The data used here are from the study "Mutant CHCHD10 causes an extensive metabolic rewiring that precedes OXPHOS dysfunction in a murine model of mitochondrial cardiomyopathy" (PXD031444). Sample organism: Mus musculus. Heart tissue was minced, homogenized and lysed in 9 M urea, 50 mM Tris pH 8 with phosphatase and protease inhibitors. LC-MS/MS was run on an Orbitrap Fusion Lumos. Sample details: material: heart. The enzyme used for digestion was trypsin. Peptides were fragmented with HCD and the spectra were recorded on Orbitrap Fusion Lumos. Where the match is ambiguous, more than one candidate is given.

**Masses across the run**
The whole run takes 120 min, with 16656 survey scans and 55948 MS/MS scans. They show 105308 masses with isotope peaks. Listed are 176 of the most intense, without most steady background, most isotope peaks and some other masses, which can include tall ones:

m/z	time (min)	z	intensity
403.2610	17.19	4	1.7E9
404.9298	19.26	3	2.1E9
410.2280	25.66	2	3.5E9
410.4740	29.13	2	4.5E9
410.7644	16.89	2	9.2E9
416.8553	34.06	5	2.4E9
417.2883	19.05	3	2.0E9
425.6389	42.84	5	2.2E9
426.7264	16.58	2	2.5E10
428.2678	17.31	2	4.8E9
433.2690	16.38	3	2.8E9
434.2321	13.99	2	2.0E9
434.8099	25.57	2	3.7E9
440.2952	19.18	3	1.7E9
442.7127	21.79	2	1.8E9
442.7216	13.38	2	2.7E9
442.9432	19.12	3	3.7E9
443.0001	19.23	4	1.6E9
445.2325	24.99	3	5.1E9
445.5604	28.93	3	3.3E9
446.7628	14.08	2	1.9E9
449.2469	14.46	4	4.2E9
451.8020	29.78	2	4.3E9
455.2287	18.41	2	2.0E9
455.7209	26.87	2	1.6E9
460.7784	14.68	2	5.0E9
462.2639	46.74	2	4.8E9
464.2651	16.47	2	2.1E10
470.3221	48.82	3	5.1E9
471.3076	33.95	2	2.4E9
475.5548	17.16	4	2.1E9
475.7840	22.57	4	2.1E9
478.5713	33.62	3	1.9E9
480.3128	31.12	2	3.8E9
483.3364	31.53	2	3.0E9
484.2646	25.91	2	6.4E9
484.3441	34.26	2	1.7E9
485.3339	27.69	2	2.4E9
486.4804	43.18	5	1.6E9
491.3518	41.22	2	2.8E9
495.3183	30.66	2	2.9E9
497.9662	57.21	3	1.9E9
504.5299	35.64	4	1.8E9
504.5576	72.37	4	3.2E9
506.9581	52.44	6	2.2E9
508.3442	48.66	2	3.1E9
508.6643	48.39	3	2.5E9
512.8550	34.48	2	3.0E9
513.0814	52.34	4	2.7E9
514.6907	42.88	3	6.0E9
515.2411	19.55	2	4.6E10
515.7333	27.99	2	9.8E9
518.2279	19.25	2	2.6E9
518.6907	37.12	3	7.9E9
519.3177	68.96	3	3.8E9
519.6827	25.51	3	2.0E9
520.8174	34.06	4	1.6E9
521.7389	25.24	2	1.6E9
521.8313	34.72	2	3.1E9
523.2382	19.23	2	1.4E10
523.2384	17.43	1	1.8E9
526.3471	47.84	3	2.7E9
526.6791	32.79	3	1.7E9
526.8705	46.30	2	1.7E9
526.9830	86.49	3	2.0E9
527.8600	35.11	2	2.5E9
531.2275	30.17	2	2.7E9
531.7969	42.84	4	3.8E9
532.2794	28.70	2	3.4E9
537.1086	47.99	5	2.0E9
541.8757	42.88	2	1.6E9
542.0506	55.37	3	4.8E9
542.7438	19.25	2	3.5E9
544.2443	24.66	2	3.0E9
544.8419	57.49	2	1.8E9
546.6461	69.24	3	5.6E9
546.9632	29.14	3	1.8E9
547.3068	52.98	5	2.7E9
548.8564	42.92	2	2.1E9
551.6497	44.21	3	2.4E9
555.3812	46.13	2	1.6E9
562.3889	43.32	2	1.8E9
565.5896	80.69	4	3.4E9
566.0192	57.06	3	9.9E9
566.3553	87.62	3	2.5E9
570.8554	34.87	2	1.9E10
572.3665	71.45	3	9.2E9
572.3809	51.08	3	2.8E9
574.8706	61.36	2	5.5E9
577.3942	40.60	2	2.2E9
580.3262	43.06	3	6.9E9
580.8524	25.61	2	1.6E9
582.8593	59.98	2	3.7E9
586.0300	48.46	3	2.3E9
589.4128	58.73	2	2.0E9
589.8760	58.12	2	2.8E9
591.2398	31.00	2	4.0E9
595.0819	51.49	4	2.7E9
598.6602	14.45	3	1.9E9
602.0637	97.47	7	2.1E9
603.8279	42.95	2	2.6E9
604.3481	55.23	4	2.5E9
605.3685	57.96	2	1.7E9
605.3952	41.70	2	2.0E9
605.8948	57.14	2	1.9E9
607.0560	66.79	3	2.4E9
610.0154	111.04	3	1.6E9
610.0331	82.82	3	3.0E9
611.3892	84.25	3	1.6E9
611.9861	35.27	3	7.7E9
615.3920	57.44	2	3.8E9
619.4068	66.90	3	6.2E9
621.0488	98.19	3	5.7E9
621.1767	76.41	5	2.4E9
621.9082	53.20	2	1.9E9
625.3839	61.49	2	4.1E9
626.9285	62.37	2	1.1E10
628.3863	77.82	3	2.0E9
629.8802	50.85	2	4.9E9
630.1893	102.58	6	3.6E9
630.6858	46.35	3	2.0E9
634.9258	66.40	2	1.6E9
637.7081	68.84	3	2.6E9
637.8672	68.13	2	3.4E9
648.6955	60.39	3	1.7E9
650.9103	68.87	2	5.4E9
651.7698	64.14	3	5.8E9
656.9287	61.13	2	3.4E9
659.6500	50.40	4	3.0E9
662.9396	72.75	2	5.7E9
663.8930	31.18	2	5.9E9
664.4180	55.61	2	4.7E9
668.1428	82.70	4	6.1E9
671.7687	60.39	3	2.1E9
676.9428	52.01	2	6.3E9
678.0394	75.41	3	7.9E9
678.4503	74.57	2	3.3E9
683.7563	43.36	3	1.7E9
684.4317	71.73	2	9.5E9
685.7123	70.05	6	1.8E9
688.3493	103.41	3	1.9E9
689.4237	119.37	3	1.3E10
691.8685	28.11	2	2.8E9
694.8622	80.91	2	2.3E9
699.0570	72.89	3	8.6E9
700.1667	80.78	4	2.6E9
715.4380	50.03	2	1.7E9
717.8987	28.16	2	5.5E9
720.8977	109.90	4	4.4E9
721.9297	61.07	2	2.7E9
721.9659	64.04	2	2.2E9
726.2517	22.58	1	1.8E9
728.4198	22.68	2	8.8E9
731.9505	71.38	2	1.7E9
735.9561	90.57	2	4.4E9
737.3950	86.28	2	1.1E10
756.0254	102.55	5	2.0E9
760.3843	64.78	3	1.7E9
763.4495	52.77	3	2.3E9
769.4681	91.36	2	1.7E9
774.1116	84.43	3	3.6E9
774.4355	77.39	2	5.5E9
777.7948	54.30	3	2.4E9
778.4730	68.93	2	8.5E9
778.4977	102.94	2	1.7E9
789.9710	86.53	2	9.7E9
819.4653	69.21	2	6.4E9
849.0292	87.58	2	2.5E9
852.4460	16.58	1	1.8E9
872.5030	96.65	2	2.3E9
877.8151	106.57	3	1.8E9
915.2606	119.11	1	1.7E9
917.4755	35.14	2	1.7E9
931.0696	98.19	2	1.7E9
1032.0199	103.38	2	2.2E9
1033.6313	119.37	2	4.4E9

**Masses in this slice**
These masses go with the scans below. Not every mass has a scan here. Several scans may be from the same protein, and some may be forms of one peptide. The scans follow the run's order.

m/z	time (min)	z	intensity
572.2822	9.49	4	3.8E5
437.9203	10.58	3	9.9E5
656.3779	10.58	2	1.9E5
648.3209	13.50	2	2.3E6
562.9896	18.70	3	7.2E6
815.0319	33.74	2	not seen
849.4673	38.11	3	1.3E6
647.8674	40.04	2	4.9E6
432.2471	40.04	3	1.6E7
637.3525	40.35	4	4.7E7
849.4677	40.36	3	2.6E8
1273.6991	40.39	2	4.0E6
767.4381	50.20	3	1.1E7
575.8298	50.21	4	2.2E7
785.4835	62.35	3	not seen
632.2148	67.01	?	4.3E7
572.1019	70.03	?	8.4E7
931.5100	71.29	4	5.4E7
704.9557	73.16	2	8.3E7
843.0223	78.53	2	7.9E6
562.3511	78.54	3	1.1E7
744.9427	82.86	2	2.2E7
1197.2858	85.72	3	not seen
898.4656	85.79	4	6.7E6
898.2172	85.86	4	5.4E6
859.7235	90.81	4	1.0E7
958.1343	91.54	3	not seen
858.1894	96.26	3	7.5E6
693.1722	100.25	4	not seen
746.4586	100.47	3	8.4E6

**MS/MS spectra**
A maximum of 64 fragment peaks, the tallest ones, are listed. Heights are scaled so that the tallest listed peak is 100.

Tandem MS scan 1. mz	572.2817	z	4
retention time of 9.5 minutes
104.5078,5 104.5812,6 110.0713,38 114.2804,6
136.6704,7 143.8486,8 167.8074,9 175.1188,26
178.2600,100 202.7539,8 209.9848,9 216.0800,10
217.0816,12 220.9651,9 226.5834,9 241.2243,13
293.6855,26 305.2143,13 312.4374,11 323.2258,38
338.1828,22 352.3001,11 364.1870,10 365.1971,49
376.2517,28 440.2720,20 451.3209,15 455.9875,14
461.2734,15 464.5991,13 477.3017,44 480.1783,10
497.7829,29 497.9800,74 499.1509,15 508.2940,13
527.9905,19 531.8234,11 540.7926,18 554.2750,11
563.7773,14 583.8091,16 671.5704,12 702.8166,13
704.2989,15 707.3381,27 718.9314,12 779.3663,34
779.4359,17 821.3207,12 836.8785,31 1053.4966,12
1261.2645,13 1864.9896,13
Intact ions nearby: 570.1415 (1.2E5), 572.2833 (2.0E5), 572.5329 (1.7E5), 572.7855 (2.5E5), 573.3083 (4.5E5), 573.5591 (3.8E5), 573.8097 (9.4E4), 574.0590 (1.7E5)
Assigned peaks:
b4++ 365.1971
b2 477.3017
H immonium 110.0713
y12++ 779.3663
y13++ 836.8785
y6++ 497.7829
b1 376.2517
y10++ 707.3381
y5++ 440.2720
y8++ 583.8091
y1 451.3209
b11++ 704.2989
whole tag 305.2143
Ranking:
- [TMTpro]-ATHDGSSC[Carbamidomethyl]GDDRNSAK[TMTpro] (prob. 99%)

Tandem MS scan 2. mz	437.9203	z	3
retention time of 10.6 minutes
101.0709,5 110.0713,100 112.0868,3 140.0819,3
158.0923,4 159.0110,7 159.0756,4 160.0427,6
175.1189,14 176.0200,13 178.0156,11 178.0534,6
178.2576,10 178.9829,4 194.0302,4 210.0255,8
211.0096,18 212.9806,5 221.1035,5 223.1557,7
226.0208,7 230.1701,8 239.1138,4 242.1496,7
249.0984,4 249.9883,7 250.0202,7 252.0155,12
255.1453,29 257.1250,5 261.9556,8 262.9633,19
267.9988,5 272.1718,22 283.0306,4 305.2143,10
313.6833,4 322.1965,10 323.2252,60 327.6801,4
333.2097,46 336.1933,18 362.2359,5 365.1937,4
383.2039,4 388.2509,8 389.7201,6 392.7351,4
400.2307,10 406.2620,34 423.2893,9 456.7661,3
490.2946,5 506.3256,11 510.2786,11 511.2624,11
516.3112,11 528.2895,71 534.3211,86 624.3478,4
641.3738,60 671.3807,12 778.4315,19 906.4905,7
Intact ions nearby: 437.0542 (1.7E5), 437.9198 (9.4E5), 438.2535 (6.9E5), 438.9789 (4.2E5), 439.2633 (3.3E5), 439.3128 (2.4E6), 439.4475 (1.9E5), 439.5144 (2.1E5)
Assigned peaks:
H immonium 110.0713
b2 534.3211
y4 528.2895
y5 641.3738
b1 406.2620
y2-NH3 255.1453
y2 272.1718
y6 778.4315
b3++ 336.1933
y1 175.1189
b3 671.3807
y4-NH3 511.2624
a2 506.3256
b2-H2O 516.3112
y4-H2O 510.2786
y3 400.2307
whole tag 305.2143
internal IQ 242.1496
y7 906.4905
y6++ 389.7201
Q immonium 101.0709
internal QQ 257.1250
y1-NH3 158.0923
b3-NH3++ 327.6801
b4++ 392.7351
y3-NH3 383.2039
y5-NH3 624.3478
R-NH3 immonium 112.0868
b5++ 456.7661
Ranking:
- [TMTpro]-TQHIQQPR (prob. 99%)

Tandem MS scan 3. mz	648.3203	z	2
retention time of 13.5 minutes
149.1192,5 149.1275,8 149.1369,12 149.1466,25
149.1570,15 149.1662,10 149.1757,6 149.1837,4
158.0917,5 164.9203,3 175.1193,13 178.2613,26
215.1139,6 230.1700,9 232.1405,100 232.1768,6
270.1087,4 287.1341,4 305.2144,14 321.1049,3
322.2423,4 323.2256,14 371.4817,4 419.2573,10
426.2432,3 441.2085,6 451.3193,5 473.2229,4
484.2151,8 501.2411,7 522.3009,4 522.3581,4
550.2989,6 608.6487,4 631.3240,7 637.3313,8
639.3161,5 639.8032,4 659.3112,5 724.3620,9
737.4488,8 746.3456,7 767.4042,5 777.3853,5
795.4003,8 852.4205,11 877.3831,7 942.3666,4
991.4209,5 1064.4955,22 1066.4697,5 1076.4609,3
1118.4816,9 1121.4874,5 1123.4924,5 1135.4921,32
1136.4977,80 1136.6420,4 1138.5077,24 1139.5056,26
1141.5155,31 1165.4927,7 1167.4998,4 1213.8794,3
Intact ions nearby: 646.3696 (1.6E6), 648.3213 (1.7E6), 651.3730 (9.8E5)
Assigned peaks:
y2 232.1405
b8 1064.4955
whole tag 305.2144
y1 175.1193
b6 852.4205
b1 419.2573
b4 724.3620
b5 795.4003
y5-NH3 484.2151
b3 637.3313
y8 746.3456
y9 877.3831
y5 501.2411
b2 550.2989
y2-NH3 215.1139
a5 767.4042
precursor-H2O++ 639.3161
b5-H2O 777.3853
y1-NH3 158.0917
y7 659.3112
internal GPD 270.1087
precursor-NH3++ 639.8032
a2 522.3009
Ranking:
- [TMTpro]-NMSSAGPDGR (prob. 99%)

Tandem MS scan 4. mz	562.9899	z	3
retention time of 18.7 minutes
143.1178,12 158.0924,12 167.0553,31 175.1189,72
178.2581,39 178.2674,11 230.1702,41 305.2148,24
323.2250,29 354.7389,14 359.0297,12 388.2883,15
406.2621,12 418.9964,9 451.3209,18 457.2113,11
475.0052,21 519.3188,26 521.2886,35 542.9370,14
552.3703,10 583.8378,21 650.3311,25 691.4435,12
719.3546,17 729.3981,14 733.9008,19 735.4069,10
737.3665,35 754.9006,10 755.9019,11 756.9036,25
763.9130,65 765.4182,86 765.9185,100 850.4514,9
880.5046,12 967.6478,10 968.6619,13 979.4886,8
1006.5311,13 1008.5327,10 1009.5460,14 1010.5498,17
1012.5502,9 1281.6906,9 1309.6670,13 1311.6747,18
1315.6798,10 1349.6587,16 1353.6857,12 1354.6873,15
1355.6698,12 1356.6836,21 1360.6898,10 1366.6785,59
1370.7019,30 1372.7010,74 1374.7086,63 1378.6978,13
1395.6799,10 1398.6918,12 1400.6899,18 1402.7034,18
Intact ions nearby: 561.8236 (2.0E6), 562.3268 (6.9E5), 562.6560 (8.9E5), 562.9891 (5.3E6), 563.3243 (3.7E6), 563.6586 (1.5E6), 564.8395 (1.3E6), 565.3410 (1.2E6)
Assigned peaks:
y1 175.1189
b2 521.2886
b4 737.3665
y6++ 519.3188
b3 650.3311
whole tag 305.2148
y7++ 583.8378
b4-H2O 719.3546
y3++ 354.7389
y3-NH3 691.4435
b1 406.2621
y1-NH3 158.0924
b5 850.4514
y8 1281.6906
b6 979.4886
Ranking:
- [TMTpro]-TDESIETK[TMTpro]R (prob. 99%)

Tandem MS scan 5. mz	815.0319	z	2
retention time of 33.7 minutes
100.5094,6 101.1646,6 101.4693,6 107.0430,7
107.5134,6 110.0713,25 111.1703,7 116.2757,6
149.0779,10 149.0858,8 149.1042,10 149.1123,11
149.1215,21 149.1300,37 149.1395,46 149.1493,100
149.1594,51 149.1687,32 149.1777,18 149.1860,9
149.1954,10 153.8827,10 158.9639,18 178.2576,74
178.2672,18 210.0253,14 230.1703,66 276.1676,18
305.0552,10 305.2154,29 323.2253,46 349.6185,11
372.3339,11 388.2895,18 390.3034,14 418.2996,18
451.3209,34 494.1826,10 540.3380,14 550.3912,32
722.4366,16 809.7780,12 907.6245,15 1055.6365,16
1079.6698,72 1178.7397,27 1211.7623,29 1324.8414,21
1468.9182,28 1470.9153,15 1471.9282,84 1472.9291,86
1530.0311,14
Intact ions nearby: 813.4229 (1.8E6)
Assigned peaks: no ion series assigned
Ranking: no peptide assigned

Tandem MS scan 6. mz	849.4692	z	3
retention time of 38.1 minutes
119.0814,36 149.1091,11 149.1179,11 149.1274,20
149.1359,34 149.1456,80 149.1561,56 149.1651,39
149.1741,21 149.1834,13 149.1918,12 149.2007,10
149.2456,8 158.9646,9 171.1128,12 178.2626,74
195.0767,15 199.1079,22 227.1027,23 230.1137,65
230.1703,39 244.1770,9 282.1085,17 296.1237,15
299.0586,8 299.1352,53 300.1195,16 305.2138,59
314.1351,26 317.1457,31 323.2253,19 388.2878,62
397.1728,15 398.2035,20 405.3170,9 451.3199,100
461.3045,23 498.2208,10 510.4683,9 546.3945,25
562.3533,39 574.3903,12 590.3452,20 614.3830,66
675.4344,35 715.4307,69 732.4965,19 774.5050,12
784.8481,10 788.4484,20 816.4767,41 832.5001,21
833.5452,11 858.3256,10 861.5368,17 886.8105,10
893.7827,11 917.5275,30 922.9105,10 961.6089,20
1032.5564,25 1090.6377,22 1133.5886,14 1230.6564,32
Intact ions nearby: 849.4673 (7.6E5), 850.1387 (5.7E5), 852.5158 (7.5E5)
Assigned peaks:
y1 451.3199
y3 715.4307
y2 614.3830
b2 230.1137
whole tag 305.2138
b3-H2O 299.1352
y4 816.4767
internal LK[TMTpro]E 675.4344
y8 1230.6564
b3 317.1457
y5 917.5275
internal PTD 314.1351
y6 1032.5564
b7 1090.6377
internal K[TMTpro]EPE 788.4484
b4-H2O 398.2035
b6 961.6089
internal SVLK[TMTpro] 732.4965
b3-NH3 300.1195
internal PTD-H2O 296.1237
internal VLK[TMTpro]E 774.5050
Ranking:
- TQSVLK[TMTpro]EPEPTDTTTYK[TMTpro] (prob. 99%)

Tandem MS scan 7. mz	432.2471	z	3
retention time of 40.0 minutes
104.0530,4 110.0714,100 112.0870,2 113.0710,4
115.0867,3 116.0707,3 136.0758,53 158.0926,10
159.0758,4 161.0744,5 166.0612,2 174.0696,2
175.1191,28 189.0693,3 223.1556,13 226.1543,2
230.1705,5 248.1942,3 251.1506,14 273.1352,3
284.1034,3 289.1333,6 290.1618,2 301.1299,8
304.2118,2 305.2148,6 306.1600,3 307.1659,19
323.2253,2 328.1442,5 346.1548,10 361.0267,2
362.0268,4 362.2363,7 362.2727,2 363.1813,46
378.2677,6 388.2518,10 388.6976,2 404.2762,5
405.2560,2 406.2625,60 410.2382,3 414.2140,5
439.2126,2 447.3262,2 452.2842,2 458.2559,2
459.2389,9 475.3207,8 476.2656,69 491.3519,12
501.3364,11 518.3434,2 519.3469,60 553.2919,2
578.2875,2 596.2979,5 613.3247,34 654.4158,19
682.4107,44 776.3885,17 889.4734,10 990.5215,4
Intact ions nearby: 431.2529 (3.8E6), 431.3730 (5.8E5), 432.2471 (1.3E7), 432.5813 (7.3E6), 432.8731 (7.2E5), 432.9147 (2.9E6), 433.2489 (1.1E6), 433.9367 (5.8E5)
Assigned peaks:
H immonium 110.0714
y4 476.2656
b2 519.3469
b1 406.2625
Y immonium 136.0758
y3 363.1813
b3 682.4107
y5 613.3247
y1 175.1191
a3 654.4158
y5++ 307.1659
y6 776.3885
internal HL 251.1506
internal HL-CO 223.1556
a2 491.3519
b2-H2O 501.3364
y1-NH3 158.0926
y7 889.4734
y3-NH3 346.1548
y4-NH3 459.2389
internal YH 301.1299
y2-NH3 289.1333
a1 378.2677
whole tag 305.2148
internal LYH 414.2140
y5-NH3 596.2979
internal GM-CO 161.0744
M immonium 104.0530
b4++ 410.2382
y2 306.1600
internal YH-CO 273.1352
internal GM 189.0693
R-NH3 immonium 112.0870
y6++ 388.6976
internal HLGM 439.2126
y4-H2O 458.2559
Ranking:
- [TMTpro]-TLYHLGMR (prob. 99%)

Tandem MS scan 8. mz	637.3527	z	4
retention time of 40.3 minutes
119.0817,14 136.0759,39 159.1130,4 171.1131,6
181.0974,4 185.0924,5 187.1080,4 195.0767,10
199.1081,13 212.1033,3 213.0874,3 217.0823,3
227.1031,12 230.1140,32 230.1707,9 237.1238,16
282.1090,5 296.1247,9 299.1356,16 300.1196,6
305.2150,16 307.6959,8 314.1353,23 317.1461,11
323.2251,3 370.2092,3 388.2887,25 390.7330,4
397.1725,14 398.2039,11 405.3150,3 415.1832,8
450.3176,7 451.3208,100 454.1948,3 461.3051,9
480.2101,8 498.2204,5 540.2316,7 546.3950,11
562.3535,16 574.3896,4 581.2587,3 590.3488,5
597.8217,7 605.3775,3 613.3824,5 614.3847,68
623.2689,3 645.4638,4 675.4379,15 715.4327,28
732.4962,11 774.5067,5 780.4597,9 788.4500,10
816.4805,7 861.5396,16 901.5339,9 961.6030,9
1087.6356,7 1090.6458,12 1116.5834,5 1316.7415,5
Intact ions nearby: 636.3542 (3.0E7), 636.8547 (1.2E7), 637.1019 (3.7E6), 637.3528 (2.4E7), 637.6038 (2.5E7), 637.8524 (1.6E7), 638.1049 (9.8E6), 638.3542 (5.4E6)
Same neutral mass as scan 6, at another charge, but 2 min later. Shared peaks include scan 6's b2, b3, b6, b7, y1, y2, y3 and y4.
Assigned peaks:
y1 451.3208
y2 614.3847
Y immonium 136.0759
b2 230.1140
y3 715.4327
internal PTD 314.1353
b3-H2O 299.1356
whole tag 305.2150
internal K[TMTpro]E 562.3535
internal LK[TMTpro]E 675.4379
internal PT 199.1081
b7 1090.6458
internal EP 227.1031
b4-H2O 398.2039
b3 317.1461
internal SVLK[TMTpro] 732.4962
internal LK[TMTpro] 546.3950
internal K[TMTpro]EPE 788.4500
internal PTD-H2O 296.1247
b6 961.6030
internal PTDT 415.1832
y2++ 307.6959
y4 816.4805
internal PEPTD 540.2316
internal PT-CO 171.1131
b3-NH3 300.1196
y7-NH3 1116.5834
b9 1316.7415
internal VLK[TMTpro]E 774.5067
internal PT-H2O 181.0974
internal SV 187.1080
internal SV-CO 159.1130
internal VLK[TMTpro] 645.4638
internal TD 217.0823
b2-H2O 212.1033
b2-NH3 213.0874
Ranking:
- TQSVLK[TMTpro]EPEPTDTTTYK[TMTpro] (prob. 99%)

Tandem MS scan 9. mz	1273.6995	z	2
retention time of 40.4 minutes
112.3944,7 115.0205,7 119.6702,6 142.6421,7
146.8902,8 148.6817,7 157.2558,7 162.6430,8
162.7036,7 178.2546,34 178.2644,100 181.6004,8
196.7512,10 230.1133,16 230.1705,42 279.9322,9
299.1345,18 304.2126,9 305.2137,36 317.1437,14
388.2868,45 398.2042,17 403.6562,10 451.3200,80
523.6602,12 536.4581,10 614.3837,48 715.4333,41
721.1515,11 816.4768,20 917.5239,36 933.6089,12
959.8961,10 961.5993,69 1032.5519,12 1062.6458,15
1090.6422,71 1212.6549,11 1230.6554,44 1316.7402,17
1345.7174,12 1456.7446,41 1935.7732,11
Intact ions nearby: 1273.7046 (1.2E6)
The same neutral mass as scan 6, at another charge, but 2 min later. Shared peaks include that scan's b7, y1, y2, y3, y4, y5, y6 and y8.
Assigned peaks:
y1 451.3200
b7 1090.6422
b6 961.5993
y2 614.3837
y8 1230.6554
y10 1456.7446
y3 715.4333
whole tag 305.2137
y5 917.5239
y4 816.4768
b3-H2O 299.1345
b4-H2O 398.2042
b9 1316.7402
b2 230.1133
a7 1062.6458
b3 317.1437
y6 1032.5519
a6 933.6089
Ranking:
- TQSVLK[TMTpro]EPEPTDTTTYK[TMTpro] (prob. 99%)

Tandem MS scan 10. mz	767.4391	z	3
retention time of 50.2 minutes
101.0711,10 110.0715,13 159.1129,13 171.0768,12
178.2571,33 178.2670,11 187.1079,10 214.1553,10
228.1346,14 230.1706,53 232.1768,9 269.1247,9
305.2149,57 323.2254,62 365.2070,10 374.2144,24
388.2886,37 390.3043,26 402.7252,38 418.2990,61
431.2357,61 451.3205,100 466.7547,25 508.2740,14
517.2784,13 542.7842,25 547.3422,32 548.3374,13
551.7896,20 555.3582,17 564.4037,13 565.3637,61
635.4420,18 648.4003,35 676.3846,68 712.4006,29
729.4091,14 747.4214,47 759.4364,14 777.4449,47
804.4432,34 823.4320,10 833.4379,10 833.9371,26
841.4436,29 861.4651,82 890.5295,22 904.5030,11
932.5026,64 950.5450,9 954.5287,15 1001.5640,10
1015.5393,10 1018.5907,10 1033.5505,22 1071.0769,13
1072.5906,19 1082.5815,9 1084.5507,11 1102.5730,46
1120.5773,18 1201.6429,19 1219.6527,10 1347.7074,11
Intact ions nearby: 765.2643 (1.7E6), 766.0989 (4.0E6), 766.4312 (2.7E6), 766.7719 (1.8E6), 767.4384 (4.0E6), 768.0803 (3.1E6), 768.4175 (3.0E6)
Assigned peaks:
y1 451.3205
b6 861.4651
b3 676.3846
b1 418.2990
y2 565.3637
whole tag 305.2149
b4 747.4214
b5 804.4432
b2 547.3422
a1 390.3043
b4-H2O 729.4091
y2-NH3 548.3374
Q immonium 101.0711
Ranking:
- [TMTpro]-LEEAGGVTSTQIELNK[TMTpro] isolated at M+3 (prob. 99%)

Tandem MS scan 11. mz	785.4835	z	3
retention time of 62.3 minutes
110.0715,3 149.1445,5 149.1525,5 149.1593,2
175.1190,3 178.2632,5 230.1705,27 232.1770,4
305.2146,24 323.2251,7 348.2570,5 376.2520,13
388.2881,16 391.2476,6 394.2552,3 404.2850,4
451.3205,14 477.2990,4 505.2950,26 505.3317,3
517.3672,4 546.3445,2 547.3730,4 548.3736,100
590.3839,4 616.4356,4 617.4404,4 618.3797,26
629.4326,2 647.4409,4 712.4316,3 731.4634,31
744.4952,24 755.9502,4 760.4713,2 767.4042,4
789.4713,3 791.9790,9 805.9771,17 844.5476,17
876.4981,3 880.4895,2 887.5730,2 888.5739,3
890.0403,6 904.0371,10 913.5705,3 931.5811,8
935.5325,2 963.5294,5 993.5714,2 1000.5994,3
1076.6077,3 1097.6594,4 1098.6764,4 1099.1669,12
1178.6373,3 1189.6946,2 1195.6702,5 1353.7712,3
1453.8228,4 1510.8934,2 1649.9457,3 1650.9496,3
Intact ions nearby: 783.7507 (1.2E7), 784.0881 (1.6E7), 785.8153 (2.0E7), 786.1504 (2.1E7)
Assigned peaks:
y2 548.3736
b4 731.4634
b3 618.3797
b2 505.2950
y4 744.4952
whole tag 305.2146
b9++ 805.9771
b5 844.5476
y1 451.3205
b1 376.2520
b11++ 904.0371
b6 931.5811
a1 348.2570
a3 590.3839
internal SSC[Carbamidomethyl]K[TMTpro] 767.4042
a2 477.2990
y8++ 755.9502
y3 647.4409
b7-H2O 1000.5994
b6-H2O 913.5705
b8 1178.6373
y7++ 712.4316
y8 1510.8934
y3-H2O 629.4326
Ranking:
- [TMTpro]-AEILLSSC[Carbamidomethyl]K[TMTpro]PVPK[TMTpro] (prob. 99%)

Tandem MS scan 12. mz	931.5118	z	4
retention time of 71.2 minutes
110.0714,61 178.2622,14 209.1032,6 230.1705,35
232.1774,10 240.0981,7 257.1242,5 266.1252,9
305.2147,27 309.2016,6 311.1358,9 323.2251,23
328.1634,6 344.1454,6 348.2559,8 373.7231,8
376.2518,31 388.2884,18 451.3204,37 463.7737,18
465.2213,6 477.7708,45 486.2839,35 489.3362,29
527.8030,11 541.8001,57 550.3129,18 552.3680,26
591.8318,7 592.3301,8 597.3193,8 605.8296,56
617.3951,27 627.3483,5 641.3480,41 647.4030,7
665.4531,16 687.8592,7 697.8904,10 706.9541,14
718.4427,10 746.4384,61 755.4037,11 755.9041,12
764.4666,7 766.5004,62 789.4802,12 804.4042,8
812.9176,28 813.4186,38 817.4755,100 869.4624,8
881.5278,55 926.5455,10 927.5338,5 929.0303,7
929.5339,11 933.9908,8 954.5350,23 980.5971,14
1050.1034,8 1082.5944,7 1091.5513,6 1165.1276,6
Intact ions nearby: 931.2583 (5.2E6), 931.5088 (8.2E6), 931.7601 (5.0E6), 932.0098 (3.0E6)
Assigned peaks:
b5 817.4755
H immonium 110.0714
b4 746.4384
b7++ 541.8001
b8++ 605.8296
b6++ 477.7708
y1 451.3204
b1 376.2518
b2 489.3362
whole tag 305.2147
b3 617.3951
b6 954.5350
a5 789.4802
a6 926.5455
a4 718.4427
internal HQ 266.1252
b8-NH3++ 597.3193
a1 348.2559
b7 1082.5944
internal DK[TMTpro]V 647.4030
internal AHQQ 465.2213
internal LDD 344.1454
internal AH 209.1032
internal QQ 257.1242
Ranking:
- [TMTpro]-ALQEAHQQTLDDLQAEEDK[TMTpro]VNSLSK[TMTpro] (prob. 90%)

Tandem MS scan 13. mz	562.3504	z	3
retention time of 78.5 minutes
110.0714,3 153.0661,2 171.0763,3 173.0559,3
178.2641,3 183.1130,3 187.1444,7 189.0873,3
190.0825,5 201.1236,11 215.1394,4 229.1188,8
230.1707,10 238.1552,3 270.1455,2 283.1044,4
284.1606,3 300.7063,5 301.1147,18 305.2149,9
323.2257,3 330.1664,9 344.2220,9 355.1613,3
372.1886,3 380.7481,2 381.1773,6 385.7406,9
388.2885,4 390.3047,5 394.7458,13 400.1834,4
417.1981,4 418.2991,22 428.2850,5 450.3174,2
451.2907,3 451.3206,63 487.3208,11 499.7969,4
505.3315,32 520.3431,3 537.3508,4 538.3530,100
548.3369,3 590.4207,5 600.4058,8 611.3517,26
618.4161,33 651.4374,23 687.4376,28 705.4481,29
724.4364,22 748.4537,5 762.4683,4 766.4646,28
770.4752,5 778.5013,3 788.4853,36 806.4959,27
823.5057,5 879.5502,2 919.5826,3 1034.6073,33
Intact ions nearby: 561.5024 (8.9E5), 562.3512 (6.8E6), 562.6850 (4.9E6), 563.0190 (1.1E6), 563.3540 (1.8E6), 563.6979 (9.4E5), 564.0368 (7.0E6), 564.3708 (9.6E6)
Assigned peaks:
y2 538.3530
y1 451.3206
b5-H2O 788.4853
b7 1034.6073
b3 618.4161
b2 505.3315
b4 705.4481
b4-H2O 687.4376
y4 766.4646
b5 806.4959
y3 651.4374
b1 418.2991
internal SL 201.1236
b2-H2O 487.3208
internal TLD 330.1664
whole tag 305.2149
internal LD 229.1188
b3-H2O 600.4058
internal TL-CO 187.1444
a1 390.3047
a3 590.4207
y4-H2O 748.4537
internal TL 215.1394
internal STLD 417.1981
y2-H2O 520.3431
internal ST 189.0873
a5 778.5013
b6 919.5826
internal SL-H2O 183.1130
internal ST-H2O 171.0763
y5 879.5502
Ranking:
- [TMTpro]-ISLSTLDLSK[TMTpro] (prob. 99%)

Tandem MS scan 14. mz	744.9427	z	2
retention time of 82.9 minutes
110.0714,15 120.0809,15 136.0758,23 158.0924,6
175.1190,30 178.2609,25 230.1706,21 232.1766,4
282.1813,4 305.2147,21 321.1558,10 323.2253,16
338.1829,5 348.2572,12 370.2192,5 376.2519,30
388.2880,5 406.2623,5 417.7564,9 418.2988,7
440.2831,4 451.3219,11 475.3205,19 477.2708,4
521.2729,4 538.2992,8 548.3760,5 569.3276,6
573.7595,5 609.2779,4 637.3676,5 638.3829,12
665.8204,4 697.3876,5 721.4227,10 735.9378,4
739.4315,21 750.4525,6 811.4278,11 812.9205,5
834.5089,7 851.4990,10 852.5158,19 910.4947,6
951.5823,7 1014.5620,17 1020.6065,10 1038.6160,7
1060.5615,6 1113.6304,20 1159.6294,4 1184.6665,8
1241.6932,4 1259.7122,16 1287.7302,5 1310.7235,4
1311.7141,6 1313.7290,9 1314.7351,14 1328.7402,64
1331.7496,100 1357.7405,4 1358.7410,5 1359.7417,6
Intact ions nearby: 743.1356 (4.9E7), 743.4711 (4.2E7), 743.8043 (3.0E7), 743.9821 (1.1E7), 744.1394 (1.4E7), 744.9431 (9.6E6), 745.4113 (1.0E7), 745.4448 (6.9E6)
Assigned peaks:
y1 175.1190
b1 376.2519
Y immonium 136.0758
b4 739.4315
whole tag 305.2147
y9 1113.6304
b2 475.3205
b5 852.5158
y8 1014.5620
b3 638.3829
a1 348.2572
y2-NH3 321.1558
b4-H2O 721.4227
y7 851.4990
b7-H2O 1020.6065
y4 538.2992
b6 951.5823
b7 1038.6160
b5-H2O 834.5089
y1-NH3 158.0924
y6 750.4525
y2 338.1829
y5 637.3676
internal VYTL 477.2708
precursor-H2O++ 735.9378
y4-NH3 521.2729
Ranking:
- [TMTpro]-AVYTLVSLYR (prob. 99%)

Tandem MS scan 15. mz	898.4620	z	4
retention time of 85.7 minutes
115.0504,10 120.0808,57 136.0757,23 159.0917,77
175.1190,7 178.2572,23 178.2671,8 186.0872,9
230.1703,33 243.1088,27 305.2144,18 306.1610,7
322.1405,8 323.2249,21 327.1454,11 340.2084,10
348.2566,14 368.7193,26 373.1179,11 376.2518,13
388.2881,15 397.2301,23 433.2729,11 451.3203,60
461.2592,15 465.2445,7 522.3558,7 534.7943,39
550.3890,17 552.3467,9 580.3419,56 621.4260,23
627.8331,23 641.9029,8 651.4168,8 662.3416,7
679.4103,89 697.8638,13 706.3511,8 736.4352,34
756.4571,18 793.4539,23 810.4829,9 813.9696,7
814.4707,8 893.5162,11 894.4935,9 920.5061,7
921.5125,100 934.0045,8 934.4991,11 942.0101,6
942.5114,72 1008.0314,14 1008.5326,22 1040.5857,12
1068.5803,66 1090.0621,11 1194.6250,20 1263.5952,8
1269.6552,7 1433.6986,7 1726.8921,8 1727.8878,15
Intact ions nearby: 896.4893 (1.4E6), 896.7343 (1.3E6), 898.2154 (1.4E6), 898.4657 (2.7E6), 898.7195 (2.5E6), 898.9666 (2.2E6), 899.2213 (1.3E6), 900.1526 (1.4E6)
Assigned peaks:
b7 921.5125
b4 679.4103
W immonium 159.0917
y11++ 942.5114
b8 1068.5803
y1 451.3203
F immonium 120.0808
b3 580.3419
b5 736.4352
internal QN 243.1088
Y immonium 136.0757
y3 621.4260
b6 793.4539
y12++ M+1 1008.5326
whole tag 305.2144
y8++ 756.4571
y2 550.3890
a1 348.2566
y12++ 1008.0314
b1 376.2518
a8 1040.5857
b2 433.2729
internal PC[Carbamidomethyl]D 373.1179
y11-NH3++ M+1 934.4991
a7 893.5162
internal GG 115.0504
internal GQ 186.0872
a3 552.3467
y9++ M+1 814.4707
y11-NH3++ 934.0045
a4 651.4168
internal SAY 322.1405
y6++ 641.9029
y9++ 813.9696
Ranking:
- [TMTpro]-AGFVGGQFWSAYMPC[Carbamidomethyl]DTQNK[TMTpro]DAVK[TMTpro] isolated at M+1 (prob. 75%)

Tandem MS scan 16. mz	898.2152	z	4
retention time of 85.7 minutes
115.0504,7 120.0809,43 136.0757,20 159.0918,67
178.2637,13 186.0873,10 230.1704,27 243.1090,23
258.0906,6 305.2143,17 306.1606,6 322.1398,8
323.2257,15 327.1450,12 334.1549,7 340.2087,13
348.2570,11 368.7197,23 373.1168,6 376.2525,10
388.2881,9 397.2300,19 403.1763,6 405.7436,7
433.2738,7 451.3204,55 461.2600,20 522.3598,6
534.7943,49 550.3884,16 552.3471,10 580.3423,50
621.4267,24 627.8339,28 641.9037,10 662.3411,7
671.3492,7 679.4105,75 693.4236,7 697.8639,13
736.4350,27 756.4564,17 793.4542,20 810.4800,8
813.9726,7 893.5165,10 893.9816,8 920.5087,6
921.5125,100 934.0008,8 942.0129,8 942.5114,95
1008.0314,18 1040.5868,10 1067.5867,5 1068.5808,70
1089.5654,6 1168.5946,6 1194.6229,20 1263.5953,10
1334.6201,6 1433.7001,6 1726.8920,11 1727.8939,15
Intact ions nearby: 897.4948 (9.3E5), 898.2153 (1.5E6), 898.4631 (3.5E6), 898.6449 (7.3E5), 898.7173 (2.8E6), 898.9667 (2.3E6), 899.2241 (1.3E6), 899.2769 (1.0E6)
Assigned peaks:
b7 921.5125
y11++ 942.5114
b4 679.4105
b8 1068.5808
W immonium 159.0918
y1 451.3204
b3 580.3423
F immonium 120.0809
b5 736.4350
y3 621.4267
internal QN 243.1090
Y immonium 136.0757
b6 793.4542
y12++ 1008.0314
whole tag 305.2143
y8++ 756.4564
y2 550.3884
a1 348.2570
y6++ 641.9037
a7 893.5165
b1 376.2525
internal GQ 186.0873
a8 1040.5868
a3 552.3471
internal SAY 322.1398
y11-NH3++ 934.0008
y10++ 893.9816
internal GG 115.0504
internal FW 334.1549
b2 433.2738
y9++ 813.9726
y13++ 1089.5654
internal PC[Carbamidomethyl]D 373.1168
y15++ 1168.5946
internal FW-CO 306.1606
internal PC[Carbamidomethyl] 258.0906
Ranking:
- [TMTpro]-AGFVGGQFWSAYMPC[Carbamidomethyl]DTQNK[TMTpro]DAVK[TMTpro] (prob. 99%)

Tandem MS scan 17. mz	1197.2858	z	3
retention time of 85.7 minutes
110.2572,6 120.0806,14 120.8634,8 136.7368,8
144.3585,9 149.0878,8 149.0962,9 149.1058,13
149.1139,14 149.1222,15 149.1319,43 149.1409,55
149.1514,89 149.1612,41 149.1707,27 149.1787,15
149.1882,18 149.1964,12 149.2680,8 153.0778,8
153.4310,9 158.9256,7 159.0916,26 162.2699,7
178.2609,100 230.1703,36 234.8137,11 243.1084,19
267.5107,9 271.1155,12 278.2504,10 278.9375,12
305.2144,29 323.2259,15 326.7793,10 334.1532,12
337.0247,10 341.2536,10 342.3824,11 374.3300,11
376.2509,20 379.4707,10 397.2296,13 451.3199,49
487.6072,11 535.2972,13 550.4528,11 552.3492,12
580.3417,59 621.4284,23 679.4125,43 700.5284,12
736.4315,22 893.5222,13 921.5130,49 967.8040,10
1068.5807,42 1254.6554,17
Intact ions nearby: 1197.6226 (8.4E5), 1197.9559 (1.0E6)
Same neutral mass as scan 16, in a different charge state and at about the same time. Shared peaks include scan 16's b1, b3, b4, b5, b7, b8, y1 and y3.
Assigned peaks:
b3 580.3417
y1 451.3199
b7 921.5130
b4 679.4125
b8 1068.5807
whole tag 305.2144
W immonium 159.0916
y3 621.4284
b5 736.4315
b1 376.2509
internal GGQ 243.1084
b9 1254.6554
F immonium 120.0806
a7 893.5222
a3 552.3492
Ranking:
- [TMTpro]-AGFVGGQFWSAYMPC[Carbamidomethyl]DTQNK[TMTpro]DAVK[TMTpro] (prob. 90%)

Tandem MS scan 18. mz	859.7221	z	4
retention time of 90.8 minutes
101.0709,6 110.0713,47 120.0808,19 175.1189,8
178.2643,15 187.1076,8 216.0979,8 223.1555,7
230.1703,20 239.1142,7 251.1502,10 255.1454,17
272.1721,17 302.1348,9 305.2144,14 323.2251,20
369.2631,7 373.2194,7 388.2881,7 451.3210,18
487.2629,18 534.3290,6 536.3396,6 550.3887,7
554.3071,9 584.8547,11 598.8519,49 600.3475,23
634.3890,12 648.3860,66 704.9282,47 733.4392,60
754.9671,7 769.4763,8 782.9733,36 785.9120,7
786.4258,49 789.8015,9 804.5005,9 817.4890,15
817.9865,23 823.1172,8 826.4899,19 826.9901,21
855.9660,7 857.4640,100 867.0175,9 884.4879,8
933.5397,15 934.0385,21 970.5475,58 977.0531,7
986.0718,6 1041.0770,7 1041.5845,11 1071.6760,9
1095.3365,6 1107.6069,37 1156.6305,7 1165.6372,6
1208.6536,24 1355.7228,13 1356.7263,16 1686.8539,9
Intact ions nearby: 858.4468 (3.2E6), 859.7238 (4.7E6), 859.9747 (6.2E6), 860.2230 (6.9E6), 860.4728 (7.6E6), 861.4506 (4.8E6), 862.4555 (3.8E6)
Assigned peaks:
y7 857.4640
b6++ 648.3860
b8++ 733.4392
y8 970.5475
b5++ 598.8519
y6 786.4258
H immonium 110.0713
b7++ 704.9282
y9 1107.6069
b9++ 782.9733
y10 1208.6536
y5 600.3475
b10-H2O++ M+1 817.9865
b10++ M+1 826.9901
b12++ M+1 934.0385
F immonium 120.0808
b10++ 826.4899
y4 487.2629
y2-NH3 255.1454
y2 272.1721
y11 M+1 1356.7263
b12++ 933.5397
b10-H2O++ 817.4890
whole tag 305.2144
y11 1355.7228
b14++ M+1 1041.5845
internal HL 251.1502
b11-H2O++ 867.0175
internal SVD 302.1348
y9++ 554.3071
internal VS 187.1076
internal SQ 216.0979
y1 175.1189
y3 373.2194
internal HL-CO 223.1555
b14++ 1041.0770
internal TH 239.1142
b16-NH3++ 1156.6305
b13++ 977.0531
b1++ 369.2631
y13++ 785.9120
b4++ 534.3290
Q immonium 101.0709
Ranking:
- [TMTpro]-K[TMTpro]LGC[Carbamidomethyl]EVLGVSVDSQFTHLAWINTPR (prob. 99%)

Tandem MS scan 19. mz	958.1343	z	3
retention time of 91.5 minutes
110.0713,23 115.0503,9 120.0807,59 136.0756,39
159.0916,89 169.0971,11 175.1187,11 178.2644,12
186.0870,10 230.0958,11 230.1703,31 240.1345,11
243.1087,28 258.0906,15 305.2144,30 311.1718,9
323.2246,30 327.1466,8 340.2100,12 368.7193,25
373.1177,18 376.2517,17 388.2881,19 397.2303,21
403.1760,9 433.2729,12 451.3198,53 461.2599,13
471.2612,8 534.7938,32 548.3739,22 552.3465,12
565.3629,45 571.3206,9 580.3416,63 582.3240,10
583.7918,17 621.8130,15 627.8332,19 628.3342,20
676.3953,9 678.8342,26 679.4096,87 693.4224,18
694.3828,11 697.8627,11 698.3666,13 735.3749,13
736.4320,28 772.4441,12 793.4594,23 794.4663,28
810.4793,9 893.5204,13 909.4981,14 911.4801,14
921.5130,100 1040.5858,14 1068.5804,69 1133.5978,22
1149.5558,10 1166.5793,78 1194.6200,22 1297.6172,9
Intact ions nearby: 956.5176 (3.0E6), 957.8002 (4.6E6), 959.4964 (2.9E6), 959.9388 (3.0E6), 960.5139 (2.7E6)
Relative to scan 16, the neutral mass is about 717.45 Da lighter. Shared peaks include scan 16's b2, b3, b4, b5, b6, b7, b8 and y1. Shifted by that mass, divided by the ion's charge: that scan's y11++ to 583.7918 (y7++ here).
Assigned peaks:
b7 921.5130
W immonium 159.0916
b4 679.4096
y7 1166.5793
b8 1068.5804
b3 580.3416
F immonium 120.0807
y1 451.3198
y2 565.3629
Y immonium 136.0756
whole tag 305.2144
internal QN 243.1087
b5 736.4320
y4 794.4663
b6 793.4594
internal PC[Carbamidomethyl]D 373.1177
y3 693.4224
y7++ 583.7918
b1 376.2517
internal PC[Carbamidomethyl] 258.0906
y5 909.4981
a8 1040.5858
a7 893.5204
b2 433.2729
a3 552.3465
internal PC[Carbamidomethyl]-CO 230.0958
internal GQ 186.0870
y7-NH3 1149.5558
y3-NH3 676.3953
y8 1297.6172
internal GG 115.0503
Ranking:
- [TMTpro]-AGFVGGQFWSAYMPC[Carbamidomethyl]DTQNK[TMTpro] (prob. 90%)

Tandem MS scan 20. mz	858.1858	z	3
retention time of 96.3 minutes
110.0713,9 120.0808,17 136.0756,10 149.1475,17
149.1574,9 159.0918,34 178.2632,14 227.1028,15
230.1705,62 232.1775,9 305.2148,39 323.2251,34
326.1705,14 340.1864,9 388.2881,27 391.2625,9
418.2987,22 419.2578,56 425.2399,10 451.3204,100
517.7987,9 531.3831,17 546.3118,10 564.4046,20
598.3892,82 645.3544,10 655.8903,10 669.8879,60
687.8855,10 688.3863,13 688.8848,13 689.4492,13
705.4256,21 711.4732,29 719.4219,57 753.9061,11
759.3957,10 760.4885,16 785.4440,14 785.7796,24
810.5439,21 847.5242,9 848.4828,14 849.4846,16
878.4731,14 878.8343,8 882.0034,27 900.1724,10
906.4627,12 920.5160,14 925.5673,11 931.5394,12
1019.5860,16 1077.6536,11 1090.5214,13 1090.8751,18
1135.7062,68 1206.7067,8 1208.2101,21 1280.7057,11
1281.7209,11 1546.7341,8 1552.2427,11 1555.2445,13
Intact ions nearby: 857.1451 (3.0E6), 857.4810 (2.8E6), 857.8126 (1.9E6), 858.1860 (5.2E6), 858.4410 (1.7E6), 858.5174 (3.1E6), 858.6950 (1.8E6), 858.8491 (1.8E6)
Assigned peaks:
y1 451.3204
y2 598.3892
y7 1135.7062
b6++ 669.8879
b7++ 719.4219
b1 419.2578
whole tag 305.2148
y3 711.4732
b10++ 882.0034
y4 810.5439
F immonium 120.0808
internal PENFK[TMTpro]V 1019.5860
internal PE 227.1028
internal PENFK[TMTpro] 920.5160
internal PLD 326.1705
a5 878.4731
b11++ 931.5394
b5 906.4627
y5 925.5673
y13++ 1077.6536
b4 759.3957
b3 645.3544
internal VPLD 425.2399
a1 391.2625
Ranking:
- [TMTpro]-NPENFK[TMTpro]VPLDVIFK[TMTpro] (prob. 99%)
Probably co-isolated: [TMTpro]-IISAASEGGANVFTVSYFK[TMTpro]/3 at m/z 857.15, with b2 531.3831, b4 689.4492, b5 760.4885, b6 847.5242, y4 848.4828

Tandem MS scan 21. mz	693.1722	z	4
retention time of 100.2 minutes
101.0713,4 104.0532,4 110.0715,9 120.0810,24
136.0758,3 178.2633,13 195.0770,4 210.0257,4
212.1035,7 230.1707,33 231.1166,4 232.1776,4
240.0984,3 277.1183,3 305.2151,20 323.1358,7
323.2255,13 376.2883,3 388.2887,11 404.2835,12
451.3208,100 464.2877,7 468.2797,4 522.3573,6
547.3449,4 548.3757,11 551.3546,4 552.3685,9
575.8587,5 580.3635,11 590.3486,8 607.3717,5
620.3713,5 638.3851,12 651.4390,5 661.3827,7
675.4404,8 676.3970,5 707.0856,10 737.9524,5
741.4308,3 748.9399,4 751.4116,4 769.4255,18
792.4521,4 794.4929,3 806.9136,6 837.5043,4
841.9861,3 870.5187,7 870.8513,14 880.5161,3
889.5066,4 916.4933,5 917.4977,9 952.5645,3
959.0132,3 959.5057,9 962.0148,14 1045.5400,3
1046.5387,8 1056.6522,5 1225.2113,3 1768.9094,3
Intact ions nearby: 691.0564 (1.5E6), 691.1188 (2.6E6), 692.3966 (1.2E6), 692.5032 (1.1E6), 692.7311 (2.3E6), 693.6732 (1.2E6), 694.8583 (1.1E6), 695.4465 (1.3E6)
Assigned peaks:
y1 451.3208
whole tag 305.2151
y2 552.3685
y3 651.4390
b6++ 575.8587
b9++ 737.9524
b5++ 547.3449
b10++ 794.4929
y16++ 952.5645
Ranking:
- [TMTpro]-K[TMTpro]EGGLGPLNIPLLADVTK[TMTpro] with a sodium ion in place of a proton (+21.982 Da) (unlocalised) (prob. 40%)

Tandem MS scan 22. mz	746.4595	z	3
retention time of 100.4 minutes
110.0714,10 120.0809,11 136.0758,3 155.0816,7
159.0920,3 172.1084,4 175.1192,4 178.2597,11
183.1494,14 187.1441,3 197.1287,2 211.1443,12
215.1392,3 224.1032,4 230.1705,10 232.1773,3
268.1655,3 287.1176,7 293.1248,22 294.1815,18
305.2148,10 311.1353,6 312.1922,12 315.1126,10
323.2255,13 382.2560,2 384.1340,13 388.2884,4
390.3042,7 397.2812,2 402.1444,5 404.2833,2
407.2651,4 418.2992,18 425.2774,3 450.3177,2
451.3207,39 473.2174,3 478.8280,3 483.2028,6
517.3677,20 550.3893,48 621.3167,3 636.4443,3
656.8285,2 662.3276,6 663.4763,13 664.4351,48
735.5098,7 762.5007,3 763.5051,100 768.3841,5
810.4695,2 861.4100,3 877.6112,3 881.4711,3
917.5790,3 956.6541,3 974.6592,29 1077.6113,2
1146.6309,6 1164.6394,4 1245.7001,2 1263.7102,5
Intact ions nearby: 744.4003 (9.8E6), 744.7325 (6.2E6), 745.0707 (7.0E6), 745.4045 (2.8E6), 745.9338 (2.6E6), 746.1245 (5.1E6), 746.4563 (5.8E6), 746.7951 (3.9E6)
Assigned peaks:
b4 763.5051
b3 664.4351
y2 550.3893
y1 451.3207
y6 974.6592
b2 517.3677
b1 418.2992
internal PLT-H2O 294.1815
internal PL-CO 183.1494
y3 663.4763
internal PL 211.1443
internal PLT 312.1922
F immonium 120.0809
whole tag 305.2148
internal PGC[Carbamidomethyl] 315.1126
a4 735.5098
a1 390.3042
internal PG 155.0816
b8-H2O 1146.6309
internal PGC[Carbamidomethyl]S 402.1444
b9 1263.7102
b8 1164.6394
internal LT-CO 187.1441
internal PLTI 425.2774
internal LT 215.1392
y6-H2O 956.6541
y6-H2O++ 478.8280
b6 917.5790
a3 636.4443
y5 877.6112
internal VP 197.1287
b9-H2O 1245.7001
b7 1077.6113
Ranking:
- [TMTpro]-IVFVPGC[Carbamidomethyl]SVPLTIVK[TMTpro] (prob. 99%)

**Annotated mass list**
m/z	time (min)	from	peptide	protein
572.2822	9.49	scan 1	[TMTpro]-ATHDGSSC[Carbamidomethyl]GDDRNSAK[TMTpro]	Lamp2
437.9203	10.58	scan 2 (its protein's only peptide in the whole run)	[TMTpro]-TQHIQQPR	Dap (rests on one peptide)
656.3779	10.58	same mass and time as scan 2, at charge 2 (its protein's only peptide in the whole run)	[TMTpro]-TQHIQQPR	Dap (rests on one peptide)
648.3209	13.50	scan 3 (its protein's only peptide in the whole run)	[TMTpro]-NMSSAGPDGR	Pkp2 (rests on one peptide)
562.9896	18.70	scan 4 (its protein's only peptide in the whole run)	[TMTpro]-TDESIETK[TMTpro]R	Sdhaf2 (rests on one peptide)
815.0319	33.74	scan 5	unknown	-
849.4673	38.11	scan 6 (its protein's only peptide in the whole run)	TQSVLK[TMTpro]EPEPTDTTTYK[TMTpro]	Ndufv3 (rests on one peptide)
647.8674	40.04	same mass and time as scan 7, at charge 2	[TMTpro]-TLYHLGMR	Dpep1
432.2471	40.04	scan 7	[TMTpro]-TLYHLGMR	Dpep1
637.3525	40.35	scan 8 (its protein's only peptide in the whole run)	TQSVLK[TMTpro]EPEPTDTTTYK[TMTpro]	Ndufv3 (rests on one peptide)
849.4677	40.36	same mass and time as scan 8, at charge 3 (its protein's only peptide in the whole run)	TQSVLK[TMTpro]EPEPTDTTTYK[TMTpro]	Ndufv3 (rests on one peptide)
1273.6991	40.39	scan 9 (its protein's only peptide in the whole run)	TQSVLK[TMTpro]EPEPTDTTTYK[TMTpro]	Ndufv3 (rests on one peptide)
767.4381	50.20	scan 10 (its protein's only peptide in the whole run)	[TMTpro]-LEEAGGVTSTQIELNK[TMTpro] isolated at M+3	Myh3 (rests on one peptide)
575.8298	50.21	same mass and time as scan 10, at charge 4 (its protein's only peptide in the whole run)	[TMTpro]-LEEAGGVTSTQIELNK[TMTpro] isolated at M+3	Myh3 (rests on one peptide)
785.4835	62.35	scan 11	[TMTpro]-AEILLSSC[Carbamidomethyl]K[TMTpro]PVPK[TMTpro]	Nexn
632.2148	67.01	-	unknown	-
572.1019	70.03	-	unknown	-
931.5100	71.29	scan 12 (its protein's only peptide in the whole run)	[TMTpro]-ALQEAHQQTLDDLQAEEDK[TMTpro]VNSLSK[TMTpro]	Myh3 (rests on one peptide)
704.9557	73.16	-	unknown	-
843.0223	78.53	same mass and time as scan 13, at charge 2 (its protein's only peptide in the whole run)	[TMTpro]-ISLSTLDLSK[TMTpro]	Coq4 (rests on one peptide)
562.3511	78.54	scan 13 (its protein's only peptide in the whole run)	[TMTpro]-ISLSTLDLSK[TMTpro]	Coq4 (rests on one peptide)
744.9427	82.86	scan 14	[TMTpro]-AVYTLVSLYR	Diablo
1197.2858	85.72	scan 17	[TMTpro]-AGFVGGQFWSAYMPC[Carbamidomethyl]DTQNK[TMTpro]DAVK[TMTpro]	Dpep1
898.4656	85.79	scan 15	[TMTpro]-AGFVGGQFWSAYMPC[Carbamidomethyl]DTQNK[TMTpro]DAVK[TMTpro] isolated at M+1 (uncertain)	Dpep1, if the peptide is right
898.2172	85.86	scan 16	[TMTpro]-AGFVGGQFWSAYMPC[Carbamidomethyl]DTQNK[TMTpro]DAVK[TMTpro]	Dpep1
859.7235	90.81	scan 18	[TMTpro]-K[TMTpro]LGC[Carbamidomethyl]EVLGVSVDSQFTHLAWINTPR	Prdx2
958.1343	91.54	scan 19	[TMTpro]-AGFVGGQFWSAYMPC[Carbamidomethyl]DTQNK[TMTpro]	Dpep1
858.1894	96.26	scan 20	[TMTpro]-NPENFK[TMTpro]VPLDVIFK[TMTpro]	Lamp2
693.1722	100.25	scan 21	[TMTpro]-K[TMTpro]EGGLGPLNIPLLADVTK[TMTpro] plus a sodium ion in place of a proton (+21.982 Da), site not determined (only a guess)	Prdx2, if the peptide is right
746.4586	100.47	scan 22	[TMTpro]-IVFVPGC[Carbamidomethyl]SVPLTIVK[TMTpro]	Rars1

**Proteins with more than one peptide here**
- Scans 1 and 20: 2 peptides of Lysosome-associated membrane glycoprotein 2 (Lamp2, P17047). These scans cover residues 68-83 and 135-148 of its 415 residues.
- Scans 7, 16, 17 and 19: 3 peptides of Dipeptidase 1 (Dpep1, P31428). These scans cover residues 73-96 and 155-162 of its 410 residues. Scan 15 may belong here too.
- Scans 10 and 12: 2 peptides of Myosin-3 (Myh3, P13541). These scans cover residues 999-1023 and 1151-1166 of its 1940 residues.